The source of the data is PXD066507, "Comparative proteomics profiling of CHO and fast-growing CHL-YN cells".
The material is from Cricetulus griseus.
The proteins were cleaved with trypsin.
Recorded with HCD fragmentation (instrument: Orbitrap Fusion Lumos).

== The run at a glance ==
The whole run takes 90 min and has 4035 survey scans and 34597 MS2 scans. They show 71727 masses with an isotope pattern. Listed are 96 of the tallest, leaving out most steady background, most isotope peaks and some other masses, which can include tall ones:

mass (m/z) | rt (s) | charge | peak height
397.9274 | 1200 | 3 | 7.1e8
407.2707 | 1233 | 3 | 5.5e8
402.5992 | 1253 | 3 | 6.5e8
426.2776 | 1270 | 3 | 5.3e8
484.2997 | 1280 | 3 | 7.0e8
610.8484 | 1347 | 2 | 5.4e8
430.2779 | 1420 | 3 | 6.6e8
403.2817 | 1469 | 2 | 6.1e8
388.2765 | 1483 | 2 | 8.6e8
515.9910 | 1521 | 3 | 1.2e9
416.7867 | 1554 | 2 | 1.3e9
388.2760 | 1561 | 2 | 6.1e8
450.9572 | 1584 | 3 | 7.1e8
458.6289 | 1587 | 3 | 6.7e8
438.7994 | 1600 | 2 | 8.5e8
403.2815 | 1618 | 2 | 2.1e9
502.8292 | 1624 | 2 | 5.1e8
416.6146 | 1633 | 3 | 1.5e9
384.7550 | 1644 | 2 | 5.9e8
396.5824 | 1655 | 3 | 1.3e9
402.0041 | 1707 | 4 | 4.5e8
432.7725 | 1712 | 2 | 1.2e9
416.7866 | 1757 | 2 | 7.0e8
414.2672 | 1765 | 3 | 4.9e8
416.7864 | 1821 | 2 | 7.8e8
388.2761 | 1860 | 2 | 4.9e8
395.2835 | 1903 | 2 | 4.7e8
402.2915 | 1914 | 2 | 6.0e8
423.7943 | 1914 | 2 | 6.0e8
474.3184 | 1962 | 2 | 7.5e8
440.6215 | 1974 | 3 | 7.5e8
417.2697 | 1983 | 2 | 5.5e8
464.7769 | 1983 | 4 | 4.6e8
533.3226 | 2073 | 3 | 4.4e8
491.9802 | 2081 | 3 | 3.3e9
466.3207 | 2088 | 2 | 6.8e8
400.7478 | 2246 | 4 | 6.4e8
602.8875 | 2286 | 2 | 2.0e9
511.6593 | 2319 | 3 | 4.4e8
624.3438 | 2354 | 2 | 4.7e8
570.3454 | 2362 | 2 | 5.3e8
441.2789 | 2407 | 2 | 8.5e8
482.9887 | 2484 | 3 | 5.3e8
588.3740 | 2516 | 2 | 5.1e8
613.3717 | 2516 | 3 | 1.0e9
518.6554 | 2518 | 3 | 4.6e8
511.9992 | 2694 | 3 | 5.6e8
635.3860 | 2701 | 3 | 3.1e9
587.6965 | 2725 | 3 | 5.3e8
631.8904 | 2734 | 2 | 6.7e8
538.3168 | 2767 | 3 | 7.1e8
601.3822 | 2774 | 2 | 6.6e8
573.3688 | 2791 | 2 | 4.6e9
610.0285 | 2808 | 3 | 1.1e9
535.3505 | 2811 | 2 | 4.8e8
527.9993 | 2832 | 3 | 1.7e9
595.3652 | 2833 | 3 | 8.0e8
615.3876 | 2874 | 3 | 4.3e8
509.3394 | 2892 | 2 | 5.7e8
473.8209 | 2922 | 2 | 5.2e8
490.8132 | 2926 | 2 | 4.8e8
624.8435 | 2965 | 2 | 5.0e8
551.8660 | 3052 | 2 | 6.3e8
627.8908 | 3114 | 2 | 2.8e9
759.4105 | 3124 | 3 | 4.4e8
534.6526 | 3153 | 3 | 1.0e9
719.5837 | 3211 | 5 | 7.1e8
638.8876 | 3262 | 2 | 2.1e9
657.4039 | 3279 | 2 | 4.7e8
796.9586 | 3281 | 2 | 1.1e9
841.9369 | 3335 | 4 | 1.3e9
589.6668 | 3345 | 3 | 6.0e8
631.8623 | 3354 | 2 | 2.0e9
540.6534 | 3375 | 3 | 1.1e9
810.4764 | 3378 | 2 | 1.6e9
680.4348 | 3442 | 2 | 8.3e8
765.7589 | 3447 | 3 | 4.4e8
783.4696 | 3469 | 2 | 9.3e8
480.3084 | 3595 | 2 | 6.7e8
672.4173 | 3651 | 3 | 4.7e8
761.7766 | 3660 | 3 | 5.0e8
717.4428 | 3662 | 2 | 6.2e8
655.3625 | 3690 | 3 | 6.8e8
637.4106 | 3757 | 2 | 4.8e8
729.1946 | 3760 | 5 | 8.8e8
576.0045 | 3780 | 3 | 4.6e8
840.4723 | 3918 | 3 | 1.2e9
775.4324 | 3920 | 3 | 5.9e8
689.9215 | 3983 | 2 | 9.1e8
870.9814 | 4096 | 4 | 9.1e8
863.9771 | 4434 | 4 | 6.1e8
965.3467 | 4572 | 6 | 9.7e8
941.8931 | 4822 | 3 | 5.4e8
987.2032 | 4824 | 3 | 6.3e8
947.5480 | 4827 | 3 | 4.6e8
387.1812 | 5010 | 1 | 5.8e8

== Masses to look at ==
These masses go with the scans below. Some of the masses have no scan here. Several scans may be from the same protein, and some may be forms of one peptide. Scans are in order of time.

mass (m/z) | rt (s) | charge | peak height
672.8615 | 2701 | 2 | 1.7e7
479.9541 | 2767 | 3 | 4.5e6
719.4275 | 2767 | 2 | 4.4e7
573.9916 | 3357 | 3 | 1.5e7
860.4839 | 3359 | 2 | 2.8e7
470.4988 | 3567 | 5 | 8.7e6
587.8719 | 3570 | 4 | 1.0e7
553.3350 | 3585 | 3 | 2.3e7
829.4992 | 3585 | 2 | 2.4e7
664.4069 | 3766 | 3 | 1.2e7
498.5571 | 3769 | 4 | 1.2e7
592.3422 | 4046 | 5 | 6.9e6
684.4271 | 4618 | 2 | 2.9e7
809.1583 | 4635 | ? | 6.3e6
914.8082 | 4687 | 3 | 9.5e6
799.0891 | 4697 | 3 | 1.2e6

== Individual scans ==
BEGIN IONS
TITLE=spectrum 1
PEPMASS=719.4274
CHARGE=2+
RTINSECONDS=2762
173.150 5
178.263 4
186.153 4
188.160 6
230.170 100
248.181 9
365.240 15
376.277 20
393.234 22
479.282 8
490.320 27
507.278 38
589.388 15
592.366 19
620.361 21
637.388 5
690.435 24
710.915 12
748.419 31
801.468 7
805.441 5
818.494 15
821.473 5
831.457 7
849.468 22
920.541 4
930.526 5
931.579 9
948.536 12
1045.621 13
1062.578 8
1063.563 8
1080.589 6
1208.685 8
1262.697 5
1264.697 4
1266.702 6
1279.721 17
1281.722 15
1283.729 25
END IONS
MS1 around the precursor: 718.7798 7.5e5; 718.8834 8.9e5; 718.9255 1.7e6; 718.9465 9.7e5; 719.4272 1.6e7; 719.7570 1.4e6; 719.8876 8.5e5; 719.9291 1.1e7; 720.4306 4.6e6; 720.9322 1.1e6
Peaks accounted for: tag ion (230.170) | a1 (365.240) | y1 (376.277) | b1 (393.234) | a2 (479.282) | y2 (490.320) | b2 (507.278) | y3 (589.388) | a3 (592.366) | b3 (620.361) | y4 (690.435) | precursor-NH3++ (710.915) | b4 (748.419) | y5-NH3 (801.468) | y5 (818.494) | a5 (821.473) | b5-H2O (831.457) | b5 (849.468) | a6 (920.541) | b6-H2O (930.526) | y6 (931.579) | b6 (948.536) | y7 (1045.621) | b7 (1062.578)
Peptide: [+229.1629]-YNLQTVNK[+229.1629] - confident
Source protein: Myb-binding protein 1A isoform X3 (Mybbp1a, A0A9J7GDD4)

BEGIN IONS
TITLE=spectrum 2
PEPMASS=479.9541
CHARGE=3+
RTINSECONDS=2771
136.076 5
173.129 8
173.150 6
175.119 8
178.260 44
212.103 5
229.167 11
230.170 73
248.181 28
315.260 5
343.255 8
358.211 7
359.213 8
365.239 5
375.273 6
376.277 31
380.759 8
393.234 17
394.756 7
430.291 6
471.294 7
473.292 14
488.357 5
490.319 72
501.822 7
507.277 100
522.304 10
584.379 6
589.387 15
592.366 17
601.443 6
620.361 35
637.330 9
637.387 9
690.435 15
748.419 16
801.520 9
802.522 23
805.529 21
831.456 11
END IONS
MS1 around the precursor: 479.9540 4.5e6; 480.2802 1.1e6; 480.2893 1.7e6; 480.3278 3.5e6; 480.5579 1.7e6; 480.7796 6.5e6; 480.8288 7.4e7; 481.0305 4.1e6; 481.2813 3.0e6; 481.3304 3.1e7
The same neutral mass as scan 1, in a different charge state and at about the same time. Recurring here: that scan's b1, b2, b3, b4, y1, y2, y3 and y4.
Peaks accounted for: immonium Y (136.076) | tag ion (230.170) | a1 (365.239) | y1 (376.277) | b1 (393.234) | y2-NH3 (473.292) | y2 (490.319) | b2 (507.277) | y3 (589.387) | a3 (592.366) | b3 (620.361) | y4 (690.435) | b4 (748.419) | b5-H2O (831.456)
Peptide: [+229.1629]-YNLQTVNK[+229.1629] - confident
Source protein: Myb-binding protein 1A isoform X3 (Mybbp1a, A0A9J7GDD4)

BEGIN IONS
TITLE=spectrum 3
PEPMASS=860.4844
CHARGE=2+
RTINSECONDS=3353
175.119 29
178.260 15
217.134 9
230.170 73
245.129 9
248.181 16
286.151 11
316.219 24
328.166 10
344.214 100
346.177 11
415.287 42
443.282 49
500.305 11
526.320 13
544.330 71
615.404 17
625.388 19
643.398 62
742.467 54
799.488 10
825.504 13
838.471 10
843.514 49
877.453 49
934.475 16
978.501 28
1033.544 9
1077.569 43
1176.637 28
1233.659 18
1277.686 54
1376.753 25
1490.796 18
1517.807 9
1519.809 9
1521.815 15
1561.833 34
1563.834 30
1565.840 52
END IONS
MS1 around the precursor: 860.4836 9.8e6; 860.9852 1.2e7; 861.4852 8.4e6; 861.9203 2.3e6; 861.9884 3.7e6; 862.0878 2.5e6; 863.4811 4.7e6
Peaks accounted for: y1 (175.119) | int PF-CO (217.134) | tag ion (230.170) | int PF (245.129) | y2-NH3 (286.151) | a1 (316.219) | int TPF-H2O (328.166) | b1 (344.214) | int TPF (346.177) | a2 (415.287) | b2 (443.282) | b3-H2O (526.320) | b3 (544.330) | a4 (615.404) | b4-H2O (625.388) | b4 (643.398) | b5 (742.467) | b6-H2O (825.504) | b6 (843.514) | y7 (877.453) | y8 (978.501) | y9 (1077.569) | y10 (1176.637) | y11 (1277.686) | y12 (1376.753)
Peptide: [+229.1629]-NVTVVTPFTTQQR - confident
Source protein: Myb-binding protein 1A isoform X3 (Mybbp1a, A0A9J7GDD4)

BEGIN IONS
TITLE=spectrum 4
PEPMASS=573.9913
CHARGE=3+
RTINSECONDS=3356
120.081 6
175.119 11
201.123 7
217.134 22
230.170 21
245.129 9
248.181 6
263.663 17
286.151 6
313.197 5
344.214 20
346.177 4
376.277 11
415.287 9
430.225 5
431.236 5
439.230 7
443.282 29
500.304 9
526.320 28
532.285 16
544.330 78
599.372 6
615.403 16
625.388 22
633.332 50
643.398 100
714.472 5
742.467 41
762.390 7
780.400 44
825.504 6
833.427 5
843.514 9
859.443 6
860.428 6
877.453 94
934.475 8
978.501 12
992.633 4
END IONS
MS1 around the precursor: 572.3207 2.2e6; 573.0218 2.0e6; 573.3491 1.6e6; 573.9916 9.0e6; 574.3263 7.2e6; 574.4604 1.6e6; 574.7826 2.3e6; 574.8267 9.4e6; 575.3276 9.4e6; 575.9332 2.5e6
Same neutral mass as scan 3, in a different charge state and at about the same time. The peaks in common include that scan's b2, b3, b4, b5, b6, y1, y7 and y8.
Peaks accounted for: immonium F (120.081) | y1 (175.119) | int VT (201.123) | int PF-CO (217.134) | tag ion (230.170) | int PF (245.129) | y2-NH3 (286.151) | b1 (344.214) | int TPF (346.177) | a2 (415.287) | y7-H2O++ (430.225) | y3 (431.236) | y7++ (439.230) | b2 (443.282) | b3-H2O (526.320) | y4 (532.285) | b3 (544.330) | a4 (615.403) | b4-H2O (625.388) | y5 (633.332) | b4 (643.398) | a5 (714.472) | b5 (742.467) | y6-H2O (762.390) | y6 (780.400) | b6-H2O (825.504) | b6 (843.514) | y7-H2O (859.443) | y7-NH3 (860.428) | y7 (877.453) | y8 (978.501)
Peptide: [+229.1629]-NVTVVTPFTTQQR - confident
Source protein: Myb-binding protein 1A isoform X3 (Mybbp1a, A0A9J7GDD4)

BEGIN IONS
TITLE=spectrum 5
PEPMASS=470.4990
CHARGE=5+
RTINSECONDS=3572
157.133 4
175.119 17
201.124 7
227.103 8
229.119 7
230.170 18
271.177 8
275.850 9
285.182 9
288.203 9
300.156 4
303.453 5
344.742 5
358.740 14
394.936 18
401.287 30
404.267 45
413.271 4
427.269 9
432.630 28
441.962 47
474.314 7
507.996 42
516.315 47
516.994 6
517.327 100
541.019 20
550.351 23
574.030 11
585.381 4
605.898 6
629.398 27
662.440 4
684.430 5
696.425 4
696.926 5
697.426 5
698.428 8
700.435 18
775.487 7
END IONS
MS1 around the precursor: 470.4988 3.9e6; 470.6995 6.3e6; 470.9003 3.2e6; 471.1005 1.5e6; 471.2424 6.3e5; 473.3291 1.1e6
Peaks accounted for: y1 (175.119) | int EV-CO (201.124) | int PE (227.103) | int EV (229.119) | tag ion (230.170) | y2-NH3 (271.177) | b3+++ (285.182) | y2 (288.203) | int EVA (300.156) | b2++ (358.740) | y3 (401.287) | b4+++ (404.267) | b3++ (427.269) | b5+++ (441.962) | b6+++ (474.314) | y4 (516.315) | b7+++ (517.327) | b8+++ (550.351) | b9+++ (574.030) | b4++ (605.898) | y5 (629.398) | b5++ (662.440) | y6 (700.435) | b7++ (775.487)
Peptide: [+229.1629]-K[+229.1629]EHK[+229.1629]LPEVALDLLR - confident
Source protein: Myb-binding protein 1A isoform X3 (Mybbp1a, A0A9J7GDD4)

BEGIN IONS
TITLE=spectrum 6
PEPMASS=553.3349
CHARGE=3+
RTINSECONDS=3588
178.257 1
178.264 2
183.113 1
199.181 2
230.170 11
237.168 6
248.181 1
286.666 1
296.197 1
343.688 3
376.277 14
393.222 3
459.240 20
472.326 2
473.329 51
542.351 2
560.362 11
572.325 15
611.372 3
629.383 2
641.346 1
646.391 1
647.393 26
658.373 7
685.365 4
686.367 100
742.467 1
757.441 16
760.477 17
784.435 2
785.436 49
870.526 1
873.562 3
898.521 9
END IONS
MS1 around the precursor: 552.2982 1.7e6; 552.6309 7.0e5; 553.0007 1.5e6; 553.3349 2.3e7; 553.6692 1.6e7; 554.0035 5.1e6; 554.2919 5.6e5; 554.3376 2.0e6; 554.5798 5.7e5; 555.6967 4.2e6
Peaks accounted for: tag ion (230.170) | y2++ (237.168) | y1 (376.277) | b3 (459.240) | y2 (473.329) | y3-H2O (542.351) | y3 (560.362) | b4 (572.325) | y4-H2O (629.383) | y4 (647.393) | a5 (658.373) | b5 (686.367) | y5-H2O (742.467) | a6 (757.441) | y5 (760.477) | b6 (785.436) | a7 (870.526) | y6 (873.562) | b7 (898.521)
Peptide: [+229.1629]-GGDLNVILSSPK[+229.1629] - confident
Source protein: Myb-binding protein 1A isoform X3 (Mybbp1a, A0A9J7GDD4)

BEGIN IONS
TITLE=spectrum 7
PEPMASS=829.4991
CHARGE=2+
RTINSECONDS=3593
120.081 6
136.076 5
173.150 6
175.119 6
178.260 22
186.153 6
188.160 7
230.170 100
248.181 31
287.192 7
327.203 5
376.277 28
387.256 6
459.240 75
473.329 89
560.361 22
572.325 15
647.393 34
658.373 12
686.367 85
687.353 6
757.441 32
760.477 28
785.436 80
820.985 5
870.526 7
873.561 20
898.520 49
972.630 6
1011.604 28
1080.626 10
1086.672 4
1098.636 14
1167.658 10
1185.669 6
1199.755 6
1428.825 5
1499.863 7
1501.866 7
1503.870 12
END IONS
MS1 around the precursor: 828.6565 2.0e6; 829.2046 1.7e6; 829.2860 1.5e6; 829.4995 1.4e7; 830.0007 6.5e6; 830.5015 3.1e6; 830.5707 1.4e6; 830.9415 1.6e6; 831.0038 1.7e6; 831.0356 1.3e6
Same neutral mass as scan 6, in a different charge state and at about the same time. Recurring here: scan 6's b6, b7, y1, y2, y3, y4, y5 and y6.
Peaks accounted for: tag ion (230.170) | b1 (287.192) | int LNV (327.203) | y1 (376.277) | b3 (459.240) | y2 (473.329) | y3 (560.361) | b4 (572.325) | y4 (647.393) | a5 (658.373) | b5 (686.367) | a6 (757.441) | y5 (760.477) | b6 (785.436) | precursor-NH3++ (820.985) | a7 (870.526) | y6 (873.561) | b7 (898.520) | y7 (972.630) | b8 (1011.604) | b9-H2O (1080.626) | y8 (1086.672) | b9 (1098.636) | b10-H2O (1167.658) | b10 (1185.669) | y9 (1199.755)
Peptide: [+229.1629]-GGDLNVILSSPK[+229.1629] - confident
Source protein: Myb-binding protein 1A isoform X3 (Mybbp1a, A0A9J7GDD4)

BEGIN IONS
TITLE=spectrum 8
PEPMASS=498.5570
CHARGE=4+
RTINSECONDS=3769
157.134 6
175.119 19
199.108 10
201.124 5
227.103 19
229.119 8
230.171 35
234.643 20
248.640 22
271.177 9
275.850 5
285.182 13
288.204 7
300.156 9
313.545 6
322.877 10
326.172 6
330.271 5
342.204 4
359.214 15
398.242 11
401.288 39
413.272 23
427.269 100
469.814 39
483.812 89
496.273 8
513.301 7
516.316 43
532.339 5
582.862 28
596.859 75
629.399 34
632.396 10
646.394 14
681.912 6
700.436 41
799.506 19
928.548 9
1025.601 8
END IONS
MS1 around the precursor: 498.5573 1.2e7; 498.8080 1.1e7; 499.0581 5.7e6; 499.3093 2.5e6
Compared with scan 5, the neutral mass is about 357.26 Da lighter. Shared peaks include scan 5's y1, y2, y3, y4, y5 and y6. Shifted by that mass, divided by the ion's charge: that scan's b3++ to 248.640 (b2++ here), b4++ to 427.269 (b3++ here), b4+++ to 285.182 (b3+++ here), b5++ to 483.812 (b4++ here), b5+++ to 322.877 (b4+++ here).
Peaks accounted for: y1 (175.119) | int PE-CO (199.108) | int EV-CO (201.124) | int PE (227.103) | int EV (229.119) | tag ion (230.171) | b2++ (248.640) | y2-NH3 (271.177) | b3+++ (285.182) | y2 (288.204) | int EVA (300.156) | b4+++ (322.877) | int PEV (326.172) | int LDL (342.204) | b1 (359.214) | b6+++ (398.242) | y3 (401.288) | b3++ (427.269) | b4++ (483.812) | b2 (496.273) | y9++ (513.301) | y4 (516.316) | b5++ (532.339) | b6++ (596.859) | y5 (629.399) | b7++ (646.394) | b8++ (681.912) | y6 (700.436) | y7 (799.506) | y8 (928.548) | y9 (1025.601)
Peptide: [+229.1629]-EHK[+229.1629]LPEVALDLLR - confident
Source protein: Myb-binding protein 1A isoform X3 (Mybbp1a, A0A9J7GDD4)

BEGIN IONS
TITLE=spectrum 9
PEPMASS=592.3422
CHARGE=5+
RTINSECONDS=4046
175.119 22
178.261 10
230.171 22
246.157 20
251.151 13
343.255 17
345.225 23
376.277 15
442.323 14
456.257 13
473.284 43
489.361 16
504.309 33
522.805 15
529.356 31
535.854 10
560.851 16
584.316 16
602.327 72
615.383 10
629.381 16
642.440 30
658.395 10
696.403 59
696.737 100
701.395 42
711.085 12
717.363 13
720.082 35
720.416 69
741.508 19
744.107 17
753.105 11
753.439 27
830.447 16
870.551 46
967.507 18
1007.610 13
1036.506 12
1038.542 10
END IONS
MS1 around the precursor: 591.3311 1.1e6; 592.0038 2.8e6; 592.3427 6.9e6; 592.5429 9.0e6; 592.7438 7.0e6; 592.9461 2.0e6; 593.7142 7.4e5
Peaks accounted for: y1 (175.119) | tag ion (230.171) | y2 (246.157) | int HL (251.151) | b1 (343.255) | y3 (345.225) | b2 (442.323) | y4-NH3 (456.257) | y4 (473.284) | b7++ (504.309) | b3 (529.356) | b8++ (560.851) | y5-H2O (584.316) | y5 (602.327) | b9++ (629.381) | b4 (642.440) | b14+++ (696.403) | b14+++ iso1 (696.737) | y6 (701.395) | int EK[+229.1629]DD (717.363) | b15+++ (720.082) | b15+++ iso1 (720.416) | b5 (741.508) | b16+++ (753.105) | b16+++ iso1 (753.439) | b6 (870.551) | b7 (1007.610)
Peptide: [+229.1629]-LVSLVEHLHLEK[+229.1629]DDAVVEQVAR - confident
Source protein: Myb-binding protein 1A isoform X3 (Mybbp1a, A0A9J7GDD4)

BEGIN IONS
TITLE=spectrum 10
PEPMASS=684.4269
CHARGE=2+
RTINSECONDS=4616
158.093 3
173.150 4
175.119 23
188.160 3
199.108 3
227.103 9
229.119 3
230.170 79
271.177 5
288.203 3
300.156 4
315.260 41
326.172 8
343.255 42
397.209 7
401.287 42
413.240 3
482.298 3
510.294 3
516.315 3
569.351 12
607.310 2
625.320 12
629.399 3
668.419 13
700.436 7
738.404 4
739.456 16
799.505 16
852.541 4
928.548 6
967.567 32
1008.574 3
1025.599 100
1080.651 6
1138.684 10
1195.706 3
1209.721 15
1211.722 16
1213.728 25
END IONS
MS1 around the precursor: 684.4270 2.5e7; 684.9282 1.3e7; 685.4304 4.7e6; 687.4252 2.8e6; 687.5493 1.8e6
Relative to scan 8, this peptide measures about 623.36 Da lighter. Shared peaks include scan 8's y2, y3, y4, y5, y6, y7, y8 and y9.
Peaks accounted for: y1-NH3 (158.093) | y1 (175.119) | int PE-CO (199.108) | int PE (227.103) | int EV (229.119) | tag ion (230.170) | y2-NH3 (271.177) | y2 (288.203) | int EVA (300.156) | a1 (315.260) | int PEV (326.172) | b1 (343.255) | int PEVA (397.209) | y3 (401.287) | int EVAL (413.240) | int PEVAL (510.294) | y4 (516.315) | b3 (569.351) | int PEVALD (625.320) | y5 (629.399) | b4 (668.419) | y6 (700.436) | b5 (739.456) | y7 (799.505) | b6 (852.541) | y8 (928.548) | b7 (967.567) | y9-NH3 (1008.574) | y9 (1025.599) | b8 (1080.651)
Peptide: [+229.1629]-LPEVALDLLR - confident
Source protein: Myb-binding protein 1A isoform X3 (Mybbp1a, A0A9J7GDD4)

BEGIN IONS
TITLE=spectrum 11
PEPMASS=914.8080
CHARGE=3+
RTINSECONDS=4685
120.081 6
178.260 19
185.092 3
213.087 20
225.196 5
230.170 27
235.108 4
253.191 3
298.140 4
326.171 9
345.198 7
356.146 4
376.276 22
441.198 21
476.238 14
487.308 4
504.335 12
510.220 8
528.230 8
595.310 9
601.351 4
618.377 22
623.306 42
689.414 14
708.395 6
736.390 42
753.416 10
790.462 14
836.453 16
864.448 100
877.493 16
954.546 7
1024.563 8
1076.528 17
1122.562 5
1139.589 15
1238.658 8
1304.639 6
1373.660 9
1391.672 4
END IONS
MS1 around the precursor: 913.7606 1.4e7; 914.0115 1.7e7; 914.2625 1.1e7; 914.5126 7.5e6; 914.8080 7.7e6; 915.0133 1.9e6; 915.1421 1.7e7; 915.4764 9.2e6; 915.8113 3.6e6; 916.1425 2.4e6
Peaks accounted for: immonium F (120.081) | int PD-CO (185.092) | int PD (213.087) | tag ion (230.170) | int FS (235.108) | int PDL (326.171) | b1 (345.198) | y1 (376.276) | int PDLD (441.198) | b2 (476.238) | y2-NH3 (487.308) | y2 (504.335) | int PDLDS (528.230) | a3 (595.310) | y3-NH3 (601.351) | y3 (618.377) | b3 (623.306) | y4 (689.414) | a4 (708.395) | b4 (736.390) | y5 (790.462) | a5 (836.453) | b5 (864.448) | y6 (877.493) | y7 (1024.563) | b7 (1076.528) | y8-NH3 (1122.562) | y8 (1139.589) | y9 (1238.658) | b9 (1304.639) | b10-H2O (1373.660) | b10 (1391.672)
Peptide: [+229.1629]-DMFLQPDLDSLVDFSTANQK[+229.1629] - confident
Source protein: Myb-binding protein 1A isoform X3 (Mybbp1a, A0A9J7GDD4)

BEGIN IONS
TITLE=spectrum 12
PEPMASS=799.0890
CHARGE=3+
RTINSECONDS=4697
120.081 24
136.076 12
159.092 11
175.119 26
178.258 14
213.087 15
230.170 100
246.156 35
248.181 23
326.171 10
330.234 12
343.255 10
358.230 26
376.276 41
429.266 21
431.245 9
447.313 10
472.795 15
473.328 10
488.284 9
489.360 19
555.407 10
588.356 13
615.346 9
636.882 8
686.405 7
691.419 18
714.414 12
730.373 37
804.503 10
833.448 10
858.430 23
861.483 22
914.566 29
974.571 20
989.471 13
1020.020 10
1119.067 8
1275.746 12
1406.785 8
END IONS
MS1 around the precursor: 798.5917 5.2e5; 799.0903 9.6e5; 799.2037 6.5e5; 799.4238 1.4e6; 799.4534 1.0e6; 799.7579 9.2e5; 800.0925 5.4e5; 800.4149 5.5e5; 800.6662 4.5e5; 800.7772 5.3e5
Peaks accounted for: immonium W (159.092) | y1 (175.119) | tag ion (230.170) | y2 (246.156) | a1 (330.234) | b1 (358.230) | b2 (429.266) | y4 (488.284) | b3 (615.346) | b4 (730.373) | y12++ (833.448) | b5 (858.430) | b6 (989.471) | y9 (1275.746) | y10 (1406.785)
Peptide: [+229.1629]-QAWDQMMSTLK[+229.1629]ELEAR - confident
Source protein: Myb-binding protein 1A isoform X3 (Mybbp1a, A0A9J7GDD4)

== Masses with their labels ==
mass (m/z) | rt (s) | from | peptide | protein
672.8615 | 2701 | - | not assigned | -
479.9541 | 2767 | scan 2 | [+229.1629]-YNLQTVNK[+229.1629] | Mybbp1a
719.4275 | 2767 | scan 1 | [+229.1629]-YNLQTVNK[+229.1629] | Mybbp1a
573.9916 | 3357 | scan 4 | [+229.1629]-NVTVVTPFTTQQR | Mybbp1a
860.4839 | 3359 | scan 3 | [+229.1629]-NVTVVTPFTTQQR | Mybbp1a
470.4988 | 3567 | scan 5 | [+229.1629]-K[+229.1629]EHK[+229.1629]LPEVALDLLR | Mybbp1a
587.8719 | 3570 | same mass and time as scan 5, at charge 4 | [+229.1629]-K[+229.1629]EHK[+229.1629]LPEVALDLLR | Mybbp1a
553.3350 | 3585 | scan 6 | [+229.1629]-GGDLNVILSSPK[+229.1629] | Mybbp1a
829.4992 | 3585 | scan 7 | [+229.1629]-GGDLNVILSSPK[+229.1629] | Mybbp1a
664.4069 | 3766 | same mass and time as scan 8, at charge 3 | [+229.1629]-EHK[+229.1629]LPEVALDLLR | Mybbp1a
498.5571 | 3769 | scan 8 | [+229.1629]-EHK[+229.1629]LPEVALDLLR | Mybbp1a
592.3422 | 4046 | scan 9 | [+229.1629]-LVSLVEHLHLEK[+229.1629]DDAVVEQVAR | Mybbp1a
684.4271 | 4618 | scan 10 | [+229.1629]-LPEVALDLLR | Mybbp1a
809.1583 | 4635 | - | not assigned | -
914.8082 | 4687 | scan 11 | [+229.1629]-DMFLQPDLDSLVDFSTANQK[+229.1629] | Mybbp1a
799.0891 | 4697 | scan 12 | [+229.1629]-QAWDQMMSTLK[+229.1629]ELEAR | Mybbp1a

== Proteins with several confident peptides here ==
- Scans 1, 2, 3, 4, 5, 6, 7, 8, 9, 10, 11 and 12: 9 peptides of Myb-binding protein 1A isoform X3 (Mybbp1a, A0A9J7GDD4). These scans cover residues 117-124, 201-212, 259-272, 411-430, 455-476 and 557-585 of its 1347 residues.